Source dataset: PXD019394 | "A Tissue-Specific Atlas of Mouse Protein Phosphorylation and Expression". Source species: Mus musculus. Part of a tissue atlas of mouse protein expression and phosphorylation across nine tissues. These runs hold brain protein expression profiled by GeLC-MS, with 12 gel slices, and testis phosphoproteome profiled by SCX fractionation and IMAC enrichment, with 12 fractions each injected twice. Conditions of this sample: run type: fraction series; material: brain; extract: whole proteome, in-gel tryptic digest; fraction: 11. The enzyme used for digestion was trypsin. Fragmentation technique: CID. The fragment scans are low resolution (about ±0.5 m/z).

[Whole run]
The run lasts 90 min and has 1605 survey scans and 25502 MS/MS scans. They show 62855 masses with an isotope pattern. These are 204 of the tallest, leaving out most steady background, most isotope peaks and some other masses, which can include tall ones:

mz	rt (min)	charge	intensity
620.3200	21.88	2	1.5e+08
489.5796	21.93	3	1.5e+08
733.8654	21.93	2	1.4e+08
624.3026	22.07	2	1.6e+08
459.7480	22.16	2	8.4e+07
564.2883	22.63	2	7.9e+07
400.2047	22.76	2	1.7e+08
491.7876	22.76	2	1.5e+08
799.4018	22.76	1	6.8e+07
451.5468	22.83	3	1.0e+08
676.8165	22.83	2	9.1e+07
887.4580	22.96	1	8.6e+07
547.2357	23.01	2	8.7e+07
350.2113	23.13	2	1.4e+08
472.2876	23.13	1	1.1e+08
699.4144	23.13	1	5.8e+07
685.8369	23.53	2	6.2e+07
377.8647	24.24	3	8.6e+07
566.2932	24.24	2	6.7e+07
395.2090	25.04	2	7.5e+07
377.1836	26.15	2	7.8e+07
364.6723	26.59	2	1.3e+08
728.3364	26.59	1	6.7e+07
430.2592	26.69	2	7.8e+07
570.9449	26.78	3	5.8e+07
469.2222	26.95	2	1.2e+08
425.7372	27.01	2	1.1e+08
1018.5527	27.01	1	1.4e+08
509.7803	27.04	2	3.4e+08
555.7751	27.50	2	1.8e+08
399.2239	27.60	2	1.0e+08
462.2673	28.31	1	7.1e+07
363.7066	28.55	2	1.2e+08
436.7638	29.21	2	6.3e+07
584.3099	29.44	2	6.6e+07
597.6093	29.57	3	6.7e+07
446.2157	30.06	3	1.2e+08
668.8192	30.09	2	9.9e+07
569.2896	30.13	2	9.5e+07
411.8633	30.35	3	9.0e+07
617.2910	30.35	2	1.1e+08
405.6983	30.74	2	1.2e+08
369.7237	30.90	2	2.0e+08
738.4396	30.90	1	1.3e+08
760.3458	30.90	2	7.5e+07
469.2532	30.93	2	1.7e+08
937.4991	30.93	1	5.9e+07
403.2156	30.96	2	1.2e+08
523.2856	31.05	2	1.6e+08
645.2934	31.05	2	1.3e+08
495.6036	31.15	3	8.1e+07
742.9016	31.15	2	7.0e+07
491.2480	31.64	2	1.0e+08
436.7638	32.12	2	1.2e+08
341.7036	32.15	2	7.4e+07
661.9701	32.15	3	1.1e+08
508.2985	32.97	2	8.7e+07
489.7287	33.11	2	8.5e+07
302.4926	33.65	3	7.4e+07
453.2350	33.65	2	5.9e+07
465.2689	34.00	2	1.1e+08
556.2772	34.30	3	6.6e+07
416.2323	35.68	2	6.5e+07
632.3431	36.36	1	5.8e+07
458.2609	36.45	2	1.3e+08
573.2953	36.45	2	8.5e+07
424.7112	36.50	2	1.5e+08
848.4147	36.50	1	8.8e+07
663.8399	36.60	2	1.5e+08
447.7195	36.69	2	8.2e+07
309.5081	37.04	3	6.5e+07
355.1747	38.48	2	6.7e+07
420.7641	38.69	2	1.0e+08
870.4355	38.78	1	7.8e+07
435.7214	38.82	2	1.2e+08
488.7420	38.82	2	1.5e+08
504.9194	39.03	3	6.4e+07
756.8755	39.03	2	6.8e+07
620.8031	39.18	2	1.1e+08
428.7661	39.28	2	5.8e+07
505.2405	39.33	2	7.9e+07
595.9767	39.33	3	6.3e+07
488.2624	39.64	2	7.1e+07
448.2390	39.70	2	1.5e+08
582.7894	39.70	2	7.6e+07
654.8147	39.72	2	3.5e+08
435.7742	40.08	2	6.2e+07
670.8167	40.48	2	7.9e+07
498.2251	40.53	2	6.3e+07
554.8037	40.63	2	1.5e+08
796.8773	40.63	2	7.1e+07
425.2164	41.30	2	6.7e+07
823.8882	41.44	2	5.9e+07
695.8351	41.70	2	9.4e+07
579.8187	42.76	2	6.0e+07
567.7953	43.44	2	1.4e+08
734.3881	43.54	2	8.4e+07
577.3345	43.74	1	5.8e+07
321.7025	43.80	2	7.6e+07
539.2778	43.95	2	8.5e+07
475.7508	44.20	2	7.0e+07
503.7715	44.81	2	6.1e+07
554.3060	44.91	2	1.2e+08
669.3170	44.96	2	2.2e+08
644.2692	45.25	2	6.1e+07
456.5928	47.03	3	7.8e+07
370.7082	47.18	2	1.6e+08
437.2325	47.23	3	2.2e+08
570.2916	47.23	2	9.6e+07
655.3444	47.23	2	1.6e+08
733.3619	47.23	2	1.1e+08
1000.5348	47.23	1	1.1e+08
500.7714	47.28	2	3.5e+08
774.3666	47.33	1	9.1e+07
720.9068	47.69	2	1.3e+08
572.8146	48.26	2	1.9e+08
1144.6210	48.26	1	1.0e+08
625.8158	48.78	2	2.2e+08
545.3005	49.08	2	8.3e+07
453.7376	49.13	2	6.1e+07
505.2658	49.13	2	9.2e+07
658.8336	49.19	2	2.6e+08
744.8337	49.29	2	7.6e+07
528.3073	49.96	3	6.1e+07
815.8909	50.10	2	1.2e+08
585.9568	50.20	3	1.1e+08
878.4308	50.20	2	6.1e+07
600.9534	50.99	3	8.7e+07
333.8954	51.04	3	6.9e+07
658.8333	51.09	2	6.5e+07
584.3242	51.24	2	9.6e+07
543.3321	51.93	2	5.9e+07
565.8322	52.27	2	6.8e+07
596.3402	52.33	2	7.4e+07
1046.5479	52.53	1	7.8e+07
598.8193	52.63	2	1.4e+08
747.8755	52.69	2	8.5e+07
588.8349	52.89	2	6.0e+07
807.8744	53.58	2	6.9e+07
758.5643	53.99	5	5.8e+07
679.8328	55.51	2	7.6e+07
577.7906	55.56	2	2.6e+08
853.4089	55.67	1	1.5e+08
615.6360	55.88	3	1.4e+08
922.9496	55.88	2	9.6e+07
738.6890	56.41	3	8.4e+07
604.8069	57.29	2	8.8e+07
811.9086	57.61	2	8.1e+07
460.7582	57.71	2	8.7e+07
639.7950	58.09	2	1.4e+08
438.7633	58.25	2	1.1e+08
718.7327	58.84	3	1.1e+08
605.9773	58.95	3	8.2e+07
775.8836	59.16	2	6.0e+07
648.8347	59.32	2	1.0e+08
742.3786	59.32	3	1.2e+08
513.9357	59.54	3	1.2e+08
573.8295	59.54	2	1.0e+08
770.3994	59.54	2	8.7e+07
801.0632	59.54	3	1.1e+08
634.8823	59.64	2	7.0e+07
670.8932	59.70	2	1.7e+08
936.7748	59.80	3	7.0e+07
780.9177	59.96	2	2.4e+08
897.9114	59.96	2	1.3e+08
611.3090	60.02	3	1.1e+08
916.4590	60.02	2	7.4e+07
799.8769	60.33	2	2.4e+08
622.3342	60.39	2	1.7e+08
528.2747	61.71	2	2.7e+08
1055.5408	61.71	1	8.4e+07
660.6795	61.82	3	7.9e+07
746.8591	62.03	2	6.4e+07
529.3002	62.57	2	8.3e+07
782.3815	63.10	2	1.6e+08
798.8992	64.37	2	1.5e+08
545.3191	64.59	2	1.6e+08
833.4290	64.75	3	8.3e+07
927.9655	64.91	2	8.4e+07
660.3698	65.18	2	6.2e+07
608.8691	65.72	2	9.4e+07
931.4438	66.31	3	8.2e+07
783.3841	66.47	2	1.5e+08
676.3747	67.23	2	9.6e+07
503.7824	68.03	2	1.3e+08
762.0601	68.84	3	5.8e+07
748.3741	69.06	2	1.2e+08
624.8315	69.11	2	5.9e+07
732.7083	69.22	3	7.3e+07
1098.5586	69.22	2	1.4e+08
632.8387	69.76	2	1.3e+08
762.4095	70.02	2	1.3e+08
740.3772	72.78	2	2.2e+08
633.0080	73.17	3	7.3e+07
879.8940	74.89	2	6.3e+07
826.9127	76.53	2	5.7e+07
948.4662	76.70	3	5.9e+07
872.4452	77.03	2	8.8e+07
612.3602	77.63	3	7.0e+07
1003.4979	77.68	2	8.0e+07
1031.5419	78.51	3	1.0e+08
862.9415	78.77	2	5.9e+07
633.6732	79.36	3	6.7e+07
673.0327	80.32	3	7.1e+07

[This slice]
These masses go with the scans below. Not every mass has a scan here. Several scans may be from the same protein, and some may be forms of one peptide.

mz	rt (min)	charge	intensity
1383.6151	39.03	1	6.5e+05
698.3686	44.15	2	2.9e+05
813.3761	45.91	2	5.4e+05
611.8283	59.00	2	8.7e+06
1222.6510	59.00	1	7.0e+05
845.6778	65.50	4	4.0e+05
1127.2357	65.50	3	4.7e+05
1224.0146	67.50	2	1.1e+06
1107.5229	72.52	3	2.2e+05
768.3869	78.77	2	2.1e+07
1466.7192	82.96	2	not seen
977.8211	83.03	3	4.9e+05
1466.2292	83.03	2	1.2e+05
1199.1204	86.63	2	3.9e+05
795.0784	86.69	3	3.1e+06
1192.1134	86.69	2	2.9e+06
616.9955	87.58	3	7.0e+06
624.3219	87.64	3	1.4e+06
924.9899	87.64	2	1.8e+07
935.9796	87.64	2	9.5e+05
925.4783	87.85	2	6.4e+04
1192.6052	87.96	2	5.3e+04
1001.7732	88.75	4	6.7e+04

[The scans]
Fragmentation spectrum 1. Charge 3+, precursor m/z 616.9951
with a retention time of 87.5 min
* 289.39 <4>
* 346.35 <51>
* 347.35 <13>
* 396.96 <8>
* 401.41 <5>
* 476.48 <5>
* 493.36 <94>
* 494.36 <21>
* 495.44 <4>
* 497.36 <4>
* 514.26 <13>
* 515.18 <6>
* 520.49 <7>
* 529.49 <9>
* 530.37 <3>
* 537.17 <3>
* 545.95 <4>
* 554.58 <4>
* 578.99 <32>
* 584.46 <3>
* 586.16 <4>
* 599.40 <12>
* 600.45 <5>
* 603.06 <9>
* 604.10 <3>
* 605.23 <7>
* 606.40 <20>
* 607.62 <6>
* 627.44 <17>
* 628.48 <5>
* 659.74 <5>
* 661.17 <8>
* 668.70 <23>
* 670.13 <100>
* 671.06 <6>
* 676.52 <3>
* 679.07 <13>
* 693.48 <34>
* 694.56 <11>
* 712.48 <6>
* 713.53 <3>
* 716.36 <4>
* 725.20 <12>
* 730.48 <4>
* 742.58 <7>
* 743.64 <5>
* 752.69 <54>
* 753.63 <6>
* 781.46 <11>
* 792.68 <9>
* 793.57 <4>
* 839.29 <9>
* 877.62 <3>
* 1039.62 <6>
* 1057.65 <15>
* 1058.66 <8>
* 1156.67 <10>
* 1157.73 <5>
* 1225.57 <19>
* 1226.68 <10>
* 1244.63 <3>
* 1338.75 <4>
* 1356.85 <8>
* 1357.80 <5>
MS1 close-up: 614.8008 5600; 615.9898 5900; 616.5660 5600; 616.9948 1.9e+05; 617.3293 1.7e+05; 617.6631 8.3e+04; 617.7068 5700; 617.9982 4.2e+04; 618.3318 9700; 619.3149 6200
Interpreted peaks: 289.39 (y2); 346.35 (y3); 493.36 (y4); 606.40 (y5); 693.48 (y6); 792.68 (y7); 396.96 (y7^2); 554.58 (y10^2); 668.70 (y12^2); 725.20 (y13^2); 839.29 (y15^2); 401.41 (b4); 514.26 (b5); 627.44 (b6); 742.58 (b7); 1057.65 (b10); 529.49 (b10^2); 1156.67 (b11); 578.99 (b11^2); 1356.85 (b13); 679.07 (b13^2); 752.69 (b14^2); 676.52 (y6-NH3); 603.06 (y11-H2O^2); 1039.62 (b10-H2O); 520.49 (b10-H2O^2); 670.13 (b13-H2O^2); 599.40 (a6); 494.36 (y4 13C); 515.18 (b5 13C); 628.48 (b6 13C); 694.56 (y6 13C); 793.57 (y7 13C); 1058.66 (b10 13C); 1157.73 (b11 13C); 1357.80 (b13 13C)
What it could be:
* ATDLLLDDSLVSLFGNR	99%

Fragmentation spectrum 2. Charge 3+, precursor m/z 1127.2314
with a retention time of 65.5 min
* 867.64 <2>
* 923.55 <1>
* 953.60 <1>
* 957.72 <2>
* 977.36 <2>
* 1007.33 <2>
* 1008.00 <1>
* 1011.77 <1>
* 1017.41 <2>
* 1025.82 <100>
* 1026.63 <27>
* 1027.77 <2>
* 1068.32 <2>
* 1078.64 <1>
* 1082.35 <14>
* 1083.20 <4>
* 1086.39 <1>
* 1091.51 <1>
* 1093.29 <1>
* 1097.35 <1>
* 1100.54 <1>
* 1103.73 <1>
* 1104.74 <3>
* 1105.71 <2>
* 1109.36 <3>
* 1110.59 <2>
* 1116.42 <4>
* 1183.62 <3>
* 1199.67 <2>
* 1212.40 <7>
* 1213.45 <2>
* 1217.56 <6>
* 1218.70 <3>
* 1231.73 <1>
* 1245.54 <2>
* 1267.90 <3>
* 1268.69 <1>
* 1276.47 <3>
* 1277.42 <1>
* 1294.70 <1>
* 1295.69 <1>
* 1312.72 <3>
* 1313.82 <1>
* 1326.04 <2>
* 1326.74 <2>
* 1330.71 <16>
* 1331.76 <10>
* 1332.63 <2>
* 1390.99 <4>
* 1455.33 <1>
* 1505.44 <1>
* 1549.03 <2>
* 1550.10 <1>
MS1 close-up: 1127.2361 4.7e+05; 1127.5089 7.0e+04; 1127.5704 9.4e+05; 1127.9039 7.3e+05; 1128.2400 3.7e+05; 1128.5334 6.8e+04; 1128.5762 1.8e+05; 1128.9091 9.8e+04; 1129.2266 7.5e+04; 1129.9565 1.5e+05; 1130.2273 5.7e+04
Interpreted peaks: 1183.62 (y12); 1025.82 (y20^2); 1082.35 (y21^2); 1104.74 (b10); 1217.56 (b11); 1330.71 (b12); 1312.72 (b12-H2O); 1105.71 (b10 13C); 1218.70 (b11 13C); 1313.82 (b12-H2O 13C); 1331.76 (b12 13C)
What it could be:
* VAISTEEVQFLIPPESQAEKPEAGDKPAAAEQ	90%

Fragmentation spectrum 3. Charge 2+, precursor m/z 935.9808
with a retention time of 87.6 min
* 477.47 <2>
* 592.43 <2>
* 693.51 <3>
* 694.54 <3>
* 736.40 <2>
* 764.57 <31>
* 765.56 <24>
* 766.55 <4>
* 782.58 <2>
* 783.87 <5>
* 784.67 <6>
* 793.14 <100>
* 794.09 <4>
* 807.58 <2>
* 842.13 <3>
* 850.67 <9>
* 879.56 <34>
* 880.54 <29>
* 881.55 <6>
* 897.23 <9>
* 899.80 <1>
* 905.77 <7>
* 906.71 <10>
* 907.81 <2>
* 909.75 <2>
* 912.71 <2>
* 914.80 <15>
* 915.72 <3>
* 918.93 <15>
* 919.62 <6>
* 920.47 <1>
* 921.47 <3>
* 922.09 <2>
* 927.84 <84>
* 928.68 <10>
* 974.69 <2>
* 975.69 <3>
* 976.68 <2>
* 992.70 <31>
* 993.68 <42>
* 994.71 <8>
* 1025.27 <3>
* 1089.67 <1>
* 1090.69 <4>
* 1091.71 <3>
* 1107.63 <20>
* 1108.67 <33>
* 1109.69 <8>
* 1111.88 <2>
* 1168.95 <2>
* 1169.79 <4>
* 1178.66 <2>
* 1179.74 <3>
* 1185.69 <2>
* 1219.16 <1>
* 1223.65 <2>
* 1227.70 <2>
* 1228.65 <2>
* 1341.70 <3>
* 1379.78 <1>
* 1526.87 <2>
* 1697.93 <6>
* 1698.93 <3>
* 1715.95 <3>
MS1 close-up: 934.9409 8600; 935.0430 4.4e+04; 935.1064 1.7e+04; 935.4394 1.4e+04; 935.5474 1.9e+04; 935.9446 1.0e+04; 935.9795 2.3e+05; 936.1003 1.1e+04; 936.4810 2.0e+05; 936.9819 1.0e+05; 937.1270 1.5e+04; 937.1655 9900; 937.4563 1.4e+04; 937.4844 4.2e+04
Interpreted peaks: no assignments
What it could be: unassigned

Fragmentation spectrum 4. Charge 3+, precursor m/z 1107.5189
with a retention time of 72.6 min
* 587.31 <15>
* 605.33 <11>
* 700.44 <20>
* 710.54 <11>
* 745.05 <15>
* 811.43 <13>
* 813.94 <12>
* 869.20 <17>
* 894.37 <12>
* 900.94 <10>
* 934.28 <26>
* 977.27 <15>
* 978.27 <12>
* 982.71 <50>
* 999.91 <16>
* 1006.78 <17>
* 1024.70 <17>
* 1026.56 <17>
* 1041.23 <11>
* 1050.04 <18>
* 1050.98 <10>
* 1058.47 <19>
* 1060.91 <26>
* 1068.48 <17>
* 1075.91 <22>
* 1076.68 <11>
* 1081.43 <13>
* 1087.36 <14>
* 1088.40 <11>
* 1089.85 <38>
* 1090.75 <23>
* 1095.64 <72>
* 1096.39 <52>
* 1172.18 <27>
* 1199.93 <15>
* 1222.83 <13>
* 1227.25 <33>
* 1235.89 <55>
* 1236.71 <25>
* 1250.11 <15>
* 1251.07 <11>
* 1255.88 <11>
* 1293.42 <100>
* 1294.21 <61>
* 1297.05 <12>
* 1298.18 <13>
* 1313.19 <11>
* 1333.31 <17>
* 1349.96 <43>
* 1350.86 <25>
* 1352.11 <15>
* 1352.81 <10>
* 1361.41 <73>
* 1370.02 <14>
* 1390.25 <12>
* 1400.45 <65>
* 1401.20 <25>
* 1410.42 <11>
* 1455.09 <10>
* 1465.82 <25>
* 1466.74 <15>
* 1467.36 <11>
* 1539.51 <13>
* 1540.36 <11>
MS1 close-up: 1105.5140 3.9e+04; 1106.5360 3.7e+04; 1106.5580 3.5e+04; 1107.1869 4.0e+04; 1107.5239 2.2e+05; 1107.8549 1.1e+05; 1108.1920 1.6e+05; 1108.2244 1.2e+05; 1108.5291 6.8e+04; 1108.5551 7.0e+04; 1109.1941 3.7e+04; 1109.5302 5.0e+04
Interpreted peaks: 710.54 (y6); 894.37 (y8); 1352.81 (y12); 813.94 (y14^2); 1172.18 (y21^2); 1235.89 (y22^2); 1293.42 (y23^2); 1349.96 (y24^2); 1400.45 (y25^2); 934.28 (y25^3); 1227.25 (y22-H2O^2); 605.33 (b5-NH3)
What it could be:
* QNFMTIDQDQSGTVEHHELSQ(deam)AIALMGYR	25%
* QNFMTIDQDQSGTVEHHELSQAIALMGYR picked at isotope +1	20%
* QNFMTIDQDQ(deam)SGTVEHHELSQAIALMGYR	20%

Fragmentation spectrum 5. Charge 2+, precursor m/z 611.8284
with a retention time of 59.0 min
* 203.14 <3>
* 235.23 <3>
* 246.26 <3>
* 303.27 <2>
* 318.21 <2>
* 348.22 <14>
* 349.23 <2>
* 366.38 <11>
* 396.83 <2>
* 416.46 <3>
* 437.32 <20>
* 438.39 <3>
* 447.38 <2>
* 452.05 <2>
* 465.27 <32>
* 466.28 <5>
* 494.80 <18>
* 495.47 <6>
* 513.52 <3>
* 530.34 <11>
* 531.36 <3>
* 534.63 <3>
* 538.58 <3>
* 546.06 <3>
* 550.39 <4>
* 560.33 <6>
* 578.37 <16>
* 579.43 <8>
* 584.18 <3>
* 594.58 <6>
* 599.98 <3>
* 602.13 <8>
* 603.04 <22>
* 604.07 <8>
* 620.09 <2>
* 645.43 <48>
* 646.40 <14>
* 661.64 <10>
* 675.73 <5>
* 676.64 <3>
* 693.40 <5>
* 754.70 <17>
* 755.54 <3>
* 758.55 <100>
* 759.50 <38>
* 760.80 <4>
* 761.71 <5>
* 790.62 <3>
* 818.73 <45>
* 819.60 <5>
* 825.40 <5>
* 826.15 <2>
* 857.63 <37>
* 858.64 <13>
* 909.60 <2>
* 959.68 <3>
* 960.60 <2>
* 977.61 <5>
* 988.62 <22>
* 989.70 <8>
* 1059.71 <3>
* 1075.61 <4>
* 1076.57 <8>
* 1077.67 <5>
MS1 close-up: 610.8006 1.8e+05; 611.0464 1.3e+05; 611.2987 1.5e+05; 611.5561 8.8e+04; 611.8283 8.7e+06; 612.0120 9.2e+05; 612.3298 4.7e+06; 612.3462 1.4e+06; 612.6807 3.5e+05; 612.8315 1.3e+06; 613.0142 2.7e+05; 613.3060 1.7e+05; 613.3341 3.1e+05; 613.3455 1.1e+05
Interpreted peaks: 246.26 (y2); 416.46 (y4); 530.34 (y5); 645.43 (y6); 758.55 (y7); 857.63 (y8); 988.62 (y9); 494.80 (y9^2); 1075.61 (y10); 235.23 (b2); 366.38 (b3); 465.27 (b4); 578.37 (b5); 693.40 (b6); 977.61 (b9); 1076.57 (b10); 348.22 (b3-H2O); 447.38 (b4-H2O); 560.33 (b5-H2O); 437.32 (a4); 550.39 (a5); 603.04 (precursor-H2O^2); 466.28 (b4 13C); 531.36 (y5 13C); 646.40 (y6 13C); 759.50 (y7 13C); 858.64 (y8 13C); 989.70 (y9 13C); 1077.67 (b10 13C)
What it could be:
* FSMVIDNGIVK	99%

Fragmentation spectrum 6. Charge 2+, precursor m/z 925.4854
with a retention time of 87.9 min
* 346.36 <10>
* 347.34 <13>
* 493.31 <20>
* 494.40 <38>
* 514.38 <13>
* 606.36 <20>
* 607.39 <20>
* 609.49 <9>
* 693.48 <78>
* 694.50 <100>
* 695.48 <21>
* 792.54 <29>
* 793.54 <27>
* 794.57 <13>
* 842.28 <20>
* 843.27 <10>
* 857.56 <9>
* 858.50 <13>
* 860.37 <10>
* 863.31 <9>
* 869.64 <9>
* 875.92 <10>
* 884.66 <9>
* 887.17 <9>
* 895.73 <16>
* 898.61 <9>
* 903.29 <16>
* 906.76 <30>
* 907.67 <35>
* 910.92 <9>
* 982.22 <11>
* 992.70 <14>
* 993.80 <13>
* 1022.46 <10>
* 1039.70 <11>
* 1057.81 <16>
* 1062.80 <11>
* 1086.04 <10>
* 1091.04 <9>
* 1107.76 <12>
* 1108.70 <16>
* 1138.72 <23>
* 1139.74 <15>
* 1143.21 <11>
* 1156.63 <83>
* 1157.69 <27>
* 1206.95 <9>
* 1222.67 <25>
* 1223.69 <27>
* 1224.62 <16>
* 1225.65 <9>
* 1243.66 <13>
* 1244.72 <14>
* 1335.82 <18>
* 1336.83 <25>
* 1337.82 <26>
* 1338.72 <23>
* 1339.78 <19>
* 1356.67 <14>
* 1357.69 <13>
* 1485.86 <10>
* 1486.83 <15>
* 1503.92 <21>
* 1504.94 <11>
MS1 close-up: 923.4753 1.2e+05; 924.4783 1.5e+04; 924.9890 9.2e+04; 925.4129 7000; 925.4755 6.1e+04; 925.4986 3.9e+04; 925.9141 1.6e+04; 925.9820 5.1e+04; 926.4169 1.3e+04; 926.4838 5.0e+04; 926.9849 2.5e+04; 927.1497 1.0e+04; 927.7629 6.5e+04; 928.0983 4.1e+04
Interpreted peaks: 347.34 (y3); 494.40 (y4); 607.39 (y5); 694.50 (y6); 793.54 (y7); 906.76 (y8); 1108.70 (y10); 1223.69 (y11); 1336.83 (y12); 514.38 (b5); 857.56 (b8); 1156.63 (b11); 1243.66 (b12); 1503.92 (b14); 609.49 (b6-H2O); 1039.70 (b10-H2O); 1138.72 (b11-H2O); 1485.86 (b14-H2O); 695.48 (y6 13C); 794.57 (y7 13C); 1139.74 (b11-H2O 13C); 1157.69 (b11 13C); 1224.62 (y11 13C); 1337.82 (y12 13C); 1504.94 (b14 13C)
What it could be:
* ATDLLLDDSLVSLFGN(deam)R	80%

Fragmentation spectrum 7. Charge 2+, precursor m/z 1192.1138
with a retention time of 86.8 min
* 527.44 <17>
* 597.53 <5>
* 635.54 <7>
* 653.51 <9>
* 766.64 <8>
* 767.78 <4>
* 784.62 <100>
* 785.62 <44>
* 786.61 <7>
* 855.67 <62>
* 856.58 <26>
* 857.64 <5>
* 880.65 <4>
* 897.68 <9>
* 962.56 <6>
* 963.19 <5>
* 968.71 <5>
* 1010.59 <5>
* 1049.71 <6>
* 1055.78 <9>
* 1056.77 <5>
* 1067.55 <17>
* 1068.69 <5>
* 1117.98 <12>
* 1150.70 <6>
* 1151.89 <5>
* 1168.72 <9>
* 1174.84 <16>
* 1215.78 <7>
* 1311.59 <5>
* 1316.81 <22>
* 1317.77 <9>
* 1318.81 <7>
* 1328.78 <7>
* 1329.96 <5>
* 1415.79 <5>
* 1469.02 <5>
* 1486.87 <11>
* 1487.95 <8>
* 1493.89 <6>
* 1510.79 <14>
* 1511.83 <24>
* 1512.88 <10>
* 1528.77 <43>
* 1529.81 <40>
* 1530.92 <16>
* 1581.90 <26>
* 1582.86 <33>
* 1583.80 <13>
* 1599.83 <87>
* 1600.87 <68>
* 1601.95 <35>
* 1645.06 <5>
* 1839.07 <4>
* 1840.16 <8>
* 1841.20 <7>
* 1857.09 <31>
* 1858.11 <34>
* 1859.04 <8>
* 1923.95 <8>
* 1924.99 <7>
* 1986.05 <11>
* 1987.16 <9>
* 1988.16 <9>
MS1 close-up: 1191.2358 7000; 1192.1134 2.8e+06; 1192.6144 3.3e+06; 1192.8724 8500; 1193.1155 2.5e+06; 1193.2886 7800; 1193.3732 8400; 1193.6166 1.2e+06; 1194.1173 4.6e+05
Interpreted peaks: 784.62 (y7); 855.67 (y8); 968.71 (y9); 1055.78 (y10); 1215.78 (y11); 1316.81 (y12); 1486.87 (y14); 1645.06 (y16); 1857.09 (y18); 1986.05 (y19); 527.44 (b5); 897.68 (b9); 1067.55 (b11); 1168.72 (b12); 1328.78 (b13); 1415.79 (b14); 1528.77 (b15); 1599.83 (b16); 1923.95 (b19); 766.64 (y7-H2O); 1469.02 (y14-H2O); 1839.07 (y18-H2O); 1840.16 (y18-NH3); 880.65 (b9-NH3); 1049.71 (b11-H2O); 1150.70 (b12-H2O); 1311.59 (b13-NH3); 1510.79 (b15-H2O); 1511.83 (b15-NH3); 1581.90 (b16-H2O); 1582.86 (b16-NH3); 767.78 (y7-H2O 13C); 785.62 (y7 13C); 856.58 (y8 13C); 1056.77 (y10 13C); 1068.69 (b11 13C); 1151.89 (b12-H2O 13C); 1317.77 (y12 13C); 1329.96 (b13 13C); 1487.95 (y14 13C); 1512.88 (b15-NH3 13C); 1529.81 (b15 13C); 1583.80 (b16-NH3 13C); 1600.87 (b16 13C); 1841.20 (y18-NH3 13C); 1858.11 (y18 13C); 1924.99 (b19 13C); 1987.16 (y19 13C)
What it could be:
* ALNVEPDGTGLTC(cam)SLAPNILSQL	99%

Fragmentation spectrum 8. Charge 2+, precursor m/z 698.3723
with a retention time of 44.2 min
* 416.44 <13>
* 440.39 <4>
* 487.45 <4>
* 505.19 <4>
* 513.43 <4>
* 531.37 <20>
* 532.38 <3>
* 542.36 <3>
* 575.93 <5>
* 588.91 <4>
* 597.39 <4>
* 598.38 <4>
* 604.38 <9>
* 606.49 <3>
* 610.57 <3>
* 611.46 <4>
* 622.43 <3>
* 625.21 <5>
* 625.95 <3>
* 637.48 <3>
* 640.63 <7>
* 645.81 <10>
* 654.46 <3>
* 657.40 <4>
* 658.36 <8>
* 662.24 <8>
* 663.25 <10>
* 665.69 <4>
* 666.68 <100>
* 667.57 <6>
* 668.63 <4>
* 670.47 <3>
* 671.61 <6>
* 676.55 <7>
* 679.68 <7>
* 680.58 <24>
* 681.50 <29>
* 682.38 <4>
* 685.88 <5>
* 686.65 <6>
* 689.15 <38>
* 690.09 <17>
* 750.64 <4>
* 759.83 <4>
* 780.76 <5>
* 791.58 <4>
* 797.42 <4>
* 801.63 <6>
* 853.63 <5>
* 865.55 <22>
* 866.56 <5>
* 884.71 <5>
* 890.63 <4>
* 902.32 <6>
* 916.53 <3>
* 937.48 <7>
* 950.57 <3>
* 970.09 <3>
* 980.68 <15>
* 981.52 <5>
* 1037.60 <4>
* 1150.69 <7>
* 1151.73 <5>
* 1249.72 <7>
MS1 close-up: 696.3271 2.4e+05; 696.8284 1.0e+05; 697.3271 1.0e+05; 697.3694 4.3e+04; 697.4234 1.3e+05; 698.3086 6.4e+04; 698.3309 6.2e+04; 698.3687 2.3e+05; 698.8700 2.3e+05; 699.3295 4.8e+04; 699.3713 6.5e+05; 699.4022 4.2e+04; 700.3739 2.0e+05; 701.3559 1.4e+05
Relative to scan 5, the neutral mass is about 173.09 Da heavier. The peaks in common include scan 5's y4. Shifted by that mass: scan 5's b9 to 1150.69 (b10 here), b10 to 1249.72 (b11 here).
Interpreted peaks: 416.44 (y4); 531.37 (y5); 637.48 (b5); 750.64 (b6); 865.55 (b7); 980.68 (b8); 1037.60 (b9); 1150.69 (b10); 1249.72 (b11); 513.43 (y5-H2O); 689.15 (precursor-H2O^2); 532.38 (y5 13C); 866.56 (b7 13C); 981.52 (b8 13C); 1151.73 (b10 13C)
What it could be:
* RFSM(ox)VIDN(deam)GIVK	99%

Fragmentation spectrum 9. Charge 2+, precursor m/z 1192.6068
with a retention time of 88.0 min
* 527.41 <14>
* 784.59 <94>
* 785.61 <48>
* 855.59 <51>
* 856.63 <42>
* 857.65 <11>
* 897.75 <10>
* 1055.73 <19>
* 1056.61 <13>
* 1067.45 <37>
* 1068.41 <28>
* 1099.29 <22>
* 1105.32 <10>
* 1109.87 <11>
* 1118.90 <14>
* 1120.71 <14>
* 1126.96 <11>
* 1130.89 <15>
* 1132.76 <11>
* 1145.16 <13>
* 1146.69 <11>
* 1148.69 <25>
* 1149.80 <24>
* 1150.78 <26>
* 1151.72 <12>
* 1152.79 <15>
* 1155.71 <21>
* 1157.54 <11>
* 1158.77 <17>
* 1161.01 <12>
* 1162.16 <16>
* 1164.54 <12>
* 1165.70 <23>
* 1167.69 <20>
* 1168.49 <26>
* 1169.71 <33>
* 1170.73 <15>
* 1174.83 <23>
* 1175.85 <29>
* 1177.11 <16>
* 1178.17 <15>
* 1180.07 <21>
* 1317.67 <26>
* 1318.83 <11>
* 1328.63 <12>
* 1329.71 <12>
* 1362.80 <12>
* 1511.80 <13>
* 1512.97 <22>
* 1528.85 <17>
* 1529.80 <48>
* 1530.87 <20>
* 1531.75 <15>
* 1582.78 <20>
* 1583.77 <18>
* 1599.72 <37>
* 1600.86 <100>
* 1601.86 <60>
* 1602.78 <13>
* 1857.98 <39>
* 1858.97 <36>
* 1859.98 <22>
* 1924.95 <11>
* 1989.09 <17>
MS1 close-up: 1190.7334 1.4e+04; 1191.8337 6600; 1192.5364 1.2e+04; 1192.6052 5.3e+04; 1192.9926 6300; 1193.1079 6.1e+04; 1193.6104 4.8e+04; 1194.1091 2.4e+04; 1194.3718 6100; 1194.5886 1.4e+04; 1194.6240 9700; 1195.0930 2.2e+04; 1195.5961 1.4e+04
Interpreted peaks: no assignments
What it could be: unidentified

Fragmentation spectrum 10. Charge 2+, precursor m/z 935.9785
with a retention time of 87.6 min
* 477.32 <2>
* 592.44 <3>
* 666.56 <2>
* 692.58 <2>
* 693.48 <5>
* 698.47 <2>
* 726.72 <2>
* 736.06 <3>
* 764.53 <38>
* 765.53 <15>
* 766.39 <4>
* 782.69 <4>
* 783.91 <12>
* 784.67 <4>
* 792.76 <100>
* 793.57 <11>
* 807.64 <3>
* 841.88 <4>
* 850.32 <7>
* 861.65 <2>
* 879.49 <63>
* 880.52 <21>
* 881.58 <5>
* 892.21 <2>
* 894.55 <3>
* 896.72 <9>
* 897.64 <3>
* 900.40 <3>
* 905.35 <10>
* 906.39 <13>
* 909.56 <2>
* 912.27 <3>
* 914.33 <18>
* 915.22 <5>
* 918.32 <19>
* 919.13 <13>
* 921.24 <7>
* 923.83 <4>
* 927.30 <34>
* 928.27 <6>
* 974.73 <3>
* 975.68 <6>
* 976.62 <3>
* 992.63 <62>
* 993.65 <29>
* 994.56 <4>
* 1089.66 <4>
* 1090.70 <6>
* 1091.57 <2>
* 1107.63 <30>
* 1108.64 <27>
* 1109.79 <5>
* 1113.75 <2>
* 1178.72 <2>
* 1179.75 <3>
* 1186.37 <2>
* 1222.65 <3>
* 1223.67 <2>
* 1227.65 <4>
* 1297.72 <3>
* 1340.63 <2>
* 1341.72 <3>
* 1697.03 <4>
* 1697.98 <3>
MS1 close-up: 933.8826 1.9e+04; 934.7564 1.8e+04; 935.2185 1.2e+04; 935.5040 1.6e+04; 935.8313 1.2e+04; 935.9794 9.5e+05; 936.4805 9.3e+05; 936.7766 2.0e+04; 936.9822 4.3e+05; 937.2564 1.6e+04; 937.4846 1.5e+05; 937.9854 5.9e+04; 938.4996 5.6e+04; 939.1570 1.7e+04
Against scan 1, this peptide measures about 21.98 Da heavier. Recurring here: that scan's y6 and y7. Moved by the same mass: that scan's b7 to 764.53, b11 to 1178.72.
Interpreted peaks: 693.48 (y6); 792.76 (y7); 905.35 (y8); 992.63 (y9); 1107.63 (y10); 1222.65 (y11); 764.53 (b7); 879.49 (b8); 1178.72 (b11); 1697.03 (b16); 974.73 (y9-H2O); 975.68 (y9-NH3); 1089.66 (y10-H2O); 1090.70 (y10-NH3); 927.30 (precursor-H2O^2); 765.53 (b7 13C); 793.57 (y7 13C); 880.52 (b8 13C); 976.62 (y9-NH3 13C); 993.65 (y9 13C); 1091.57 (y10-NH3 13C); 1108.64 (y10 13C); 1223.67 (y11 13C); 1697.98 (b16 13C)
What it could be:
* ATDLLLDDSLVSLFGNR + a sodium ion in place of a proton (+21.982 Da) (site open)	90%

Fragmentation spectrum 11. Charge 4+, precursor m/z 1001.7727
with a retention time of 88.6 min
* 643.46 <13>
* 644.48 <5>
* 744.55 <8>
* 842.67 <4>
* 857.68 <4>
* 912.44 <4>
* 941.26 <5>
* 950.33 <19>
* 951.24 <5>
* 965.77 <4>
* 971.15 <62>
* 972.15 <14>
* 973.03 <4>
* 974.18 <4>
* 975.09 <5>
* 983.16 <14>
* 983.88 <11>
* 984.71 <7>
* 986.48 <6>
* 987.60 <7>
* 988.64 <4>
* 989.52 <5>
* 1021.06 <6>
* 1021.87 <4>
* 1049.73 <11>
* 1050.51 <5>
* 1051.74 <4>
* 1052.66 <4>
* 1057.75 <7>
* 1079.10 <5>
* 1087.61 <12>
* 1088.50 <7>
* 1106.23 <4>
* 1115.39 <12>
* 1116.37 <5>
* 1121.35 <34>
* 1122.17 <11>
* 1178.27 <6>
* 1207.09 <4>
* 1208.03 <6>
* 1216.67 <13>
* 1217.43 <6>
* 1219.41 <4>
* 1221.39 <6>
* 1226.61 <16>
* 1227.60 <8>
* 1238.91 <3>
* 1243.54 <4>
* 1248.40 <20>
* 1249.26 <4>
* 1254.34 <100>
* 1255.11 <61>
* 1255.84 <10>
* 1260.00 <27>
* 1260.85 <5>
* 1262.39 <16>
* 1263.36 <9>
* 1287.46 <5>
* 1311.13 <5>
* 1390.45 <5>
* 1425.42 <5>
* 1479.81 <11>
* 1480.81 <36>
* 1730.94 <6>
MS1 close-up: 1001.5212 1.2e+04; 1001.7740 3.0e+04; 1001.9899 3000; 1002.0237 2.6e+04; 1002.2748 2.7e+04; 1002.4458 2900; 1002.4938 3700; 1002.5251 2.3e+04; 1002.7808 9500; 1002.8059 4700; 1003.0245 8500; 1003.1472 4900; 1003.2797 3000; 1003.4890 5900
Interpreted peaks: 989.52 (y10); 986.48 (y19^2); 1052.66 (b9)
What it could be:
* ASFTEEMQKPKLRELLETGIQLLEEVEAATQPTGSK picked at isotope +2	30%

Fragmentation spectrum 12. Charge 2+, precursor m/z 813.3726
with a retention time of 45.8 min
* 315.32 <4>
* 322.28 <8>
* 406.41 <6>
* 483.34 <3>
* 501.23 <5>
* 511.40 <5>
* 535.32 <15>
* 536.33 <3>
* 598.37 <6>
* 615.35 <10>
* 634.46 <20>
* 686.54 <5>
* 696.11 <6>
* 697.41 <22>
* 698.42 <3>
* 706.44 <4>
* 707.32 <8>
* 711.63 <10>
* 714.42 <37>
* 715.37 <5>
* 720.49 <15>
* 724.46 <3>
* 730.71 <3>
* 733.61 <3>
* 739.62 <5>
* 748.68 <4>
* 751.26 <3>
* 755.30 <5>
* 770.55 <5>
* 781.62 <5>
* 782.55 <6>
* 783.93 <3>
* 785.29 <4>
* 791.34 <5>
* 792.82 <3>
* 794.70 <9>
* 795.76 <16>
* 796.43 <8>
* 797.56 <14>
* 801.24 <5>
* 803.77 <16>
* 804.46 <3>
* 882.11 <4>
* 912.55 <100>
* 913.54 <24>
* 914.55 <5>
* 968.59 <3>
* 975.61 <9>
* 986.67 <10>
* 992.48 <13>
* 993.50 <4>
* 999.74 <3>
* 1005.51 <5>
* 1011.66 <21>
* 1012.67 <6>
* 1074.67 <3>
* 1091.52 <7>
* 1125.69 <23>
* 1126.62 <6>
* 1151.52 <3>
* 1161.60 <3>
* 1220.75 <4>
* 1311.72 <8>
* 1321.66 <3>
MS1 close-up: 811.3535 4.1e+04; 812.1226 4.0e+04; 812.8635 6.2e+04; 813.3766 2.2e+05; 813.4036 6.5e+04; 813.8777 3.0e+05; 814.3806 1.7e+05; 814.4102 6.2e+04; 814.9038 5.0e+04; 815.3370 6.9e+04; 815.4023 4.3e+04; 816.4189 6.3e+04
Interpreted peaks: 406.41 (y4); 535.32 (y5); 634.46 (y6); 797.56 (y7); 912.55 (y8); 1011.66 (y9); 1125.69 (y10); 1311.72 (y11); 720.49 (y12^2); 315.32 (b3); 501.23 (b4); 615.35 (b5); 714.42 (b6); 992.48 (b8); 1091.52 (b9); 1220.75 (b10); 1321.66 (b11); 711.63 (y12-H2O^2); 483.34 (b4-H2O); 598.37 (b5-NH3); 697.41 (b6-NH3); 975.61 (b8-NH3); 804.46 (precursor-H2O^2); 536.33 (y5 13C); 698.42 (b6-NH3 13C); 715.37 (b6 13C); 913.54 (y8 13C); 1012.67 (y9 13C); 1126.62 (y10 13C)
What it could be:
* ADQWNVN(deam)YVETSAK	99%

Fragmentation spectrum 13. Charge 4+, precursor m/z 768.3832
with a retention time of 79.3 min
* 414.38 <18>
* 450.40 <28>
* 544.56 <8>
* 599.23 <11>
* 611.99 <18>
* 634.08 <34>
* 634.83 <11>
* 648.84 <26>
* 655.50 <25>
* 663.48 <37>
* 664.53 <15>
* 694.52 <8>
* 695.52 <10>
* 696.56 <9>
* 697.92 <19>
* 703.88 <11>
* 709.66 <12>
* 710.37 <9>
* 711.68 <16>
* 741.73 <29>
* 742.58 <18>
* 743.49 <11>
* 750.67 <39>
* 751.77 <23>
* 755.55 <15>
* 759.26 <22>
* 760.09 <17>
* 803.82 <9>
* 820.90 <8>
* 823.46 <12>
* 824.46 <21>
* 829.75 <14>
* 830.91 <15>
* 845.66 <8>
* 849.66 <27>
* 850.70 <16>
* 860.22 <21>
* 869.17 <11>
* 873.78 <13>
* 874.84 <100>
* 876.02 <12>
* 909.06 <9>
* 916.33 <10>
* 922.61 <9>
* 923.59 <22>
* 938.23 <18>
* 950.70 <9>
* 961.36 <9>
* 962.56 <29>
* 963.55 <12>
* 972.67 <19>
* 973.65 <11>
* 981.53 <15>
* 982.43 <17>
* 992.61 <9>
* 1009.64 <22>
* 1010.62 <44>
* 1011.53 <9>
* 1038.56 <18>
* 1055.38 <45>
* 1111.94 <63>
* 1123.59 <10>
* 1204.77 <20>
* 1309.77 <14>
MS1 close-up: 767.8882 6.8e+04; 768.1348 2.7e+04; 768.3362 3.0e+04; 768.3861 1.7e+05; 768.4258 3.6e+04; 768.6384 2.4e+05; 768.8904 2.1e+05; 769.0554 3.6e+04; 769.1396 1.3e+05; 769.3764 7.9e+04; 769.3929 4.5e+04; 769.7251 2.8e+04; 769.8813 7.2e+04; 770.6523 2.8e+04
Interpreted peaks: 450.40 (y3); 663.48 (y5); 849.66 (y6); 962.56 (y7); 611.99 (b14^2); 711.68 (b17^2); 938.23 (b21^2); 981.53 (b22^2); 1055.38 (b23^2); 1111.94 (b24^2); 755.55 (b8-NH3); 1204.77 (b25^2 or b14-H2O); 664.53 (y5 13C); 850.70 (y6 13C); 963.55 (y7 13C)
What it could be:
* SYRPGPGGGPGPAAGAALPDQSFLWNVFQR	90%

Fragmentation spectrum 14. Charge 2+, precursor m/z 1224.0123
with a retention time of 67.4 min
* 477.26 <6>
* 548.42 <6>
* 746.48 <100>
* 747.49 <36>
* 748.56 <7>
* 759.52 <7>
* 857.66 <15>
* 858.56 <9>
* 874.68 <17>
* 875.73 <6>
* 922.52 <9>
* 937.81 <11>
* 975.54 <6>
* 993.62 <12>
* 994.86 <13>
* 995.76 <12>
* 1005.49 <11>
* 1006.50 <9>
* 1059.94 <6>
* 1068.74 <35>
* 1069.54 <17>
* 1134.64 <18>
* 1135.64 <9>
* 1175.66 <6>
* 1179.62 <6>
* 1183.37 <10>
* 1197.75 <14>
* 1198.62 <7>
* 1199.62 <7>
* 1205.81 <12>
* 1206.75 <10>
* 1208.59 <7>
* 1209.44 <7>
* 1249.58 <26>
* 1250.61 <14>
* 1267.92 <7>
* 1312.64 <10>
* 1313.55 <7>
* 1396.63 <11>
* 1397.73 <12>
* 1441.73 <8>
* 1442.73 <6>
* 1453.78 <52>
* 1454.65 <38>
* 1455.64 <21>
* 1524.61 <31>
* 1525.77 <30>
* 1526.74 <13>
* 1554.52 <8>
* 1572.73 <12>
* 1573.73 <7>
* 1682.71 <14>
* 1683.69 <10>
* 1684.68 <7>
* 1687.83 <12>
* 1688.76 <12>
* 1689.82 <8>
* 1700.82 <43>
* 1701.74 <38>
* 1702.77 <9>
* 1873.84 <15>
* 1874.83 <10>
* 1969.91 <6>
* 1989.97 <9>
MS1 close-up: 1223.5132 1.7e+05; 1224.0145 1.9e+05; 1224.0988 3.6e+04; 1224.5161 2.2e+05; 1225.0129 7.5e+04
Interpreted peaks: 477.26 (y5); 548.42 (y6); 746.48 (y8); 874.68 (y9); 1005.49 (y10); 1134.64 (y11); 1249.58 (y12); 1396.63 (y13); 1453.78 (y14); 1524.61 (y15); 1687.83 (y16); 1873.84 (y18); 937.81 (y18^2); 1068.74 (y20^2); 759.52 (b6); 922.52 (b7); 993.62 (b8); 1197.75 (b10); 1312.64 (b11); 1441.73 (b12); 1572.73 (b13); 1700.82 (b14); 1969.91 (b17); 857.66 (y9-NH3); 975.54 (b8-H2O); 1179.62 (b10-H2O); 1554.52 (b13-H2O); 1682.71 (b14-H2O); 747.49 (y8 13C); 858.56 (y9-NH3 13C); 875.73 (y9 13C); 1006.50 (y10 13C); 1135.64 (y11 13C); 1198.62 (b10 13C); 1250.61 (y12 13C); 1313.55 (b11 13C); 1442.73 (b12 13C); 1454.65 (y14 13C); 1525.77 (y15 13C); 1573.73 (b13 13C); 1683.69 (b14-H2O 13C); 1688.76 (y16 13C); 1701.74 (b14 13C); 1874.83 (y18 13C)
What it could be:
* FYFN(deam)GEYAGFDEMQPTAESGGK picked at isotope +1	90%

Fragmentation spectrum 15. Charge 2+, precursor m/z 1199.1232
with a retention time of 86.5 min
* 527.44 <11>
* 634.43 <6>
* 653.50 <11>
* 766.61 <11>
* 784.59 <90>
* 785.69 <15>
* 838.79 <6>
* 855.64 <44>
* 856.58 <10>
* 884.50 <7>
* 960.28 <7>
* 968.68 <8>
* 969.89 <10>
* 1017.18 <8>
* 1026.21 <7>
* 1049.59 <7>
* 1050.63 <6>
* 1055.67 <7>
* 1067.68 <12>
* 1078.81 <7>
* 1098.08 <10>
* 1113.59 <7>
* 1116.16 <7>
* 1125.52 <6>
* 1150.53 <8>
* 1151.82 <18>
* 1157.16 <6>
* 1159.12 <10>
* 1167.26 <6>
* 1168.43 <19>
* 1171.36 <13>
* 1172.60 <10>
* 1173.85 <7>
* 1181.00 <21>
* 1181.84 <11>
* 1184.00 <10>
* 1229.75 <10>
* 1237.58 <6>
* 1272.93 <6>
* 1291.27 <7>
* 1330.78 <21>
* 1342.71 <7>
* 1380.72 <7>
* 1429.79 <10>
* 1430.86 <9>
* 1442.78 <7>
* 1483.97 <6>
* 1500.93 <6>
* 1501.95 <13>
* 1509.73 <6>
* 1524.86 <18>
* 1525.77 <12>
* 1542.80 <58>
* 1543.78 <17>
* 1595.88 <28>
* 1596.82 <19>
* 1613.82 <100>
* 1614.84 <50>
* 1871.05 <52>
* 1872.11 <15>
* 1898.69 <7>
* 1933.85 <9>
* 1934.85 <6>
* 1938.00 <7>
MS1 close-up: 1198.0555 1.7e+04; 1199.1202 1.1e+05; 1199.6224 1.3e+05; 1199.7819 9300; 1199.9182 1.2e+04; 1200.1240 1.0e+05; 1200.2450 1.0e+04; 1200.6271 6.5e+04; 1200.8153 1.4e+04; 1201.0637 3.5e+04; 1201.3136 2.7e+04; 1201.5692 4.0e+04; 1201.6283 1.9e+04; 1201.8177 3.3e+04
Interpreted peaks: 784.59 (y7); 855.64 (y8); 968.68 (y9); 1055.67 (y10); 1229.75 (y11); 1330.78 (y12); 1500.93 (y14); 1871.05 (y18); 527.44 (b5); 1067.68 (b11); 1168.43 (b12); 1342.71 (b13); 1429.79 (b14); 1542.80 (b15); 1613.82 (b16); 1938.00 (b19); 766.61 (y7-H2O); 1483.97 (y14-NH3); 1049.59 (b11-H2O); 1150.53 (b12-H2O); 1524.86 (b15-H2O); 1595.88 (b16-H2O); 785.69 (y7 13C); 856.58 (y8 13C); 1430.86 (b14 13C); 1543.78 (b15 13C); 1614.84 (b16 13C); 1872.11 (y18 13C)
What it could be:
* ALNVEPDGTGLTC(pam)SLAPNILSQL	40%

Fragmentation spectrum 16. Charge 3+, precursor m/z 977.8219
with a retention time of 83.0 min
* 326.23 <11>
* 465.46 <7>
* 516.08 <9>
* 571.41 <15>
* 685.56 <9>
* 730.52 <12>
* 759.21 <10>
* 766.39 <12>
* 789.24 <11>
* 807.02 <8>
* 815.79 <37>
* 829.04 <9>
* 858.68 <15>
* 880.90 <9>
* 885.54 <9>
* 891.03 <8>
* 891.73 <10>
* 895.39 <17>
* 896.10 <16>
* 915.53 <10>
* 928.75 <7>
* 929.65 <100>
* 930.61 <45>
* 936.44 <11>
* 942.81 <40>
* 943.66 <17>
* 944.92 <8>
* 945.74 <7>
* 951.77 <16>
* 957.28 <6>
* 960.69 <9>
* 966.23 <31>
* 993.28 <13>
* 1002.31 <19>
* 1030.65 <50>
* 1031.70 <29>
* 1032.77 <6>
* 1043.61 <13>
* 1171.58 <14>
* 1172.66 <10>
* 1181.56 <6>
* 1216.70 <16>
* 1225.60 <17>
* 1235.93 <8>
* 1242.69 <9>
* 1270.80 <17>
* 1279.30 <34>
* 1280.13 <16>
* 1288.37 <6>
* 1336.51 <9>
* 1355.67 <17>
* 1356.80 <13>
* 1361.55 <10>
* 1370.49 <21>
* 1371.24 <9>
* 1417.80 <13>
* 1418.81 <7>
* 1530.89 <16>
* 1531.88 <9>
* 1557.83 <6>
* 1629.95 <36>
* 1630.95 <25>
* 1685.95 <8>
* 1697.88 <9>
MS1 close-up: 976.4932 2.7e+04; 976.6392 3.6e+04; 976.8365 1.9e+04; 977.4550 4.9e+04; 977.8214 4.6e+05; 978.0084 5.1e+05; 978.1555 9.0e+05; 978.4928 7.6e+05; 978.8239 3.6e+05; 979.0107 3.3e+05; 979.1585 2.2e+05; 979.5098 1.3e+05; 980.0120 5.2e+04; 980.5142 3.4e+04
Interpreted peaks: 571.41 (y5); 685.56 (y6); 929.65 (y8); 465.46 (y8^2); 1030.65 (y9); 516.08 (y9^2); 1216.70 (y10); 789.24 (y14^2); 880.90 (y16^2); 944.92 (y17^2); 1288.37 (y23^2); 915.53 (b9); 1043.61 (b10); 1171.58 (b11); 1242.69 (b12); 1355.67 (b13); 1557.83 (b15); 858.68 (b17^2); 951.77 (b18^2); 1002.31 (b19^2); 1279.30 (b24^2); 1225.60 (b12-NH3); 1697.88 (b17-H2O); 942.81 (b18-H2O^2); 993.28 (b19-H2O^2); 1370.49 (b26-H2O^2); 930.61 (y8 13C); 1031.70 (y9 13C); 1172.66 (b11 13C); 1356.80 (b13 13C)
What it could be:
* SGVISDNELQQALSN(deam)GTWTPFNPVTVR	85%

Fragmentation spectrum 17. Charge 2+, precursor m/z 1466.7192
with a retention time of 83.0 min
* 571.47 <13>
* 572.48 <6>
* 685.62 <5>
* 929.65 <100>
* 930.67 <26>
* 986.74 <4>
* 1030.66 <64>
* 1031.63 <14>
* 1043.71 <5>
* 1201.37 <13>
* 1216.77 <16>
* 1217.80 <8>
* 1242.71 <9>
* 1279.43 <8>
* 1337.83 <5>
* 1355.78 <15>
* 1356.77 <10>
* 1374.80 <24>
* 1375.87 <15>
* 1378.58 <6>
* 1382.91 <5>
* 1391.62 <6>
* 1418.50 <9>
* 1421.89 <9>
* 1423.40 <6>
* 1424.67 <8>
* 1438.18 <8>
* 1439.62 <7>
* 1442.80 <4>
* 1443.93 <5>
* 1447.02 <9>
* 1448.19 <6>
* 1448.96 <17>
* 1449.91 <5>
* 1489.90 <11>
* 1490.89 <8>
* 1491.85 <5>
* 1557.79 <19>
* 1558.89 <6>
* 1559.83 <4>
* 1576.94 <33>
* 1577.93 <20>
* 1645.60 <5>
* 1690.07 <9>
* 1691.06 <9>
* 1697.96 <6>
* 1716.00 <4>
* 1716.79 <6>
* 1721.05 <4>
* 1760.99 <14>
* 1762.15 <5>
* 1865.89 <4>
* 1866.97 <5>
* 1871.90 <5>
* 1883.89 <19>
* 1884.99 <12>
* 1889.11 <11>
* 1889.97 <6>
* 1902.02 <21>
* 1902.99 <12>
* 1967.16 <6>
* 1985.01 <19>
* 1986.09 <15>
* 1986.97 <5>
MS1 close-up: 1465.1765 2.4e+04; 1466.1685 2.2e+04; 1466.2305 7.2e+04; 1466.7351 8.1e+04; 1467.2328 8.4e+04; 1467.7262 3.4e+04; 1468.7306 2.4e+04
Interpreted peaks: 571.47 (y5); 685.62 (y6); 929.65 (y8); 1030.66 (y9); 1216.77 (y10); 1374.80 (y12); 1489.90 (y13); 1576.94 (y14); 1690.07 (y15); 1760.99 (y16); 1889.11 (y17); 1043.71 (b10); 1242.71 (b12); 1355.78 (b13); 1442.80 (b14); 1557.79 (b15); 1716.00 (b17); 1902.02 (b18); 1337.83 (b13-H2O); 1697.96 (b17-H2O); 1883.89 (b18-H2O); 1985.01 (b19-H2O); 572.48 (y5 13C); 930.67 (y8 13C); 1031.63 (y9 13C); 1217.80 (y10 13C); 1375.87 (y12 13C); 1490.89 (y13 13C); 1577.93 (y14 13C); 1691.06 (y15 13C); 1762.15 (y16 13C); 1889.97 (y17 13C); 1902.99 (b18 13C); 1986.09 (b19-H2O 13C)
What it could be:
* SGVISDNELQQALSN(deam)GTWTPFNPVTVR picked at isotope +1	90%

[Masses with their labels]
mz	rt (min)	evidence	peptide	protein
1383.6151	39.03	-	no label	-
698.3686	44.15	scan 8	RFSM(ox)VIDN(deam)GIVK	Prdx5
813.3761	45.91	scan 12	ADQWNVN(deam)YVETSAK	Rala
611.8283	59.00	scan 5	FSMVIDNGIVK	Prdx5
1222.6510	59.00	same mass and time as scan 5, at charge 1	FSMVIDNGIVK	Prdx5
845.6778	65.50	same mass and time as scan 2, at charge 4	VAISTEEVQFLIPPESQAEKPEAGDKPAAAEQ	Ccdc32
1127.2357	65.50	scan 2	VAISTEEVQFLIPPESQAEKPEAGDKPAAAEQ	Ccdc32
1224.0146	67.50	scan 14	FYFN(deam)GEYAGFDEMQPTAESGGK picked at isotope +1	Psph
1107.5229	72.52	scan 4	QNFMTIDQDQSGTVEHHELSQ(deam)AIALMGYR (only a guess)	Gca, if the peptide is right
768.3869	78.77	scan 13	SYRPGPGGGPGPAAGAALPDQSFLWNVFQR	Pdcd6
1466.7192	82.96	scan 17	SGVISDNELQQALSN(deam)GTWTPFNPVTVR picked at isotope +1	Pdcd6
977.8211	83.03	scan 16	SGVISDNELQQALSN(deam)GTWTPFNPVTVR	Pdcd6
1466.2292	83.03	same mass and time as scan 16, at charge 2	SGVISDNELQQALSN(deam)GTWTPFNPVTVR	Pdcd6
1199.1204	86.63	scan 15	ALNVEPDGTGLTC(pam)SLAPNILSQL (only a guess)	Prdx5, if the peptide is right
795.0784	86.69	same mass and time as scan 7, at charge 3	ALNVEPDGTGLTC(cam)SLAPNILSQL	Prdx5
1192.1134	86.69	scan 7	ALNVEPDGTGLTC(cam)SLAPNILSQL	Prdx5
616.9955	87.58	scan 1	ATDLLLDDSLVSLFGNR	Prdx5
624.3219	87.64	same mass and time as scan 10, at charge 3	ATDLLLDDSLVSLFGNR + a sodium ion in place of a proton (+21.982 Da) (site open)	Prdx5
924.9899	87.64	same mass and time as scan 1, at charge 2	ATDLLLDDSLVSLFGNR	Prdx5
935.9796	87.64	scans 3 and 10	ATDLLLDDSLVSLFGNR and a sodium ion in place of a proton (+21.982 Da), position not fixed by the fragments	Prdx5
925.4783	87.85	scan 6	ATDLLLDDSLVSLFGN(deam)R (uncertain)	Prdx5, if the peptide is right
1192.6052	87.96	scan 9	no label	-
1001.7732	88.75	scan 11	ASFTEEMQKPKLRELLETGIQLLEEVEAATQPTGSK picked at isotope +2 (only a guess)	-

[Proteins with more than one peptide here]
- Scans 1, 5, 7, 8 and 10: 4 peptides of Peroxiredoxin-5, mitochondrial (Prdx5, P99029). These scans cover residues 156-172 and 176-210 of its 210 residues. Scans 6 and 15 may belong here too.
- Scans 13, 16 and 17: 2 peptides of Programmed cell death protein 6 (Pdcd6, P12815). These scans cover residues 5-34 and 40-66 of its 191 residues.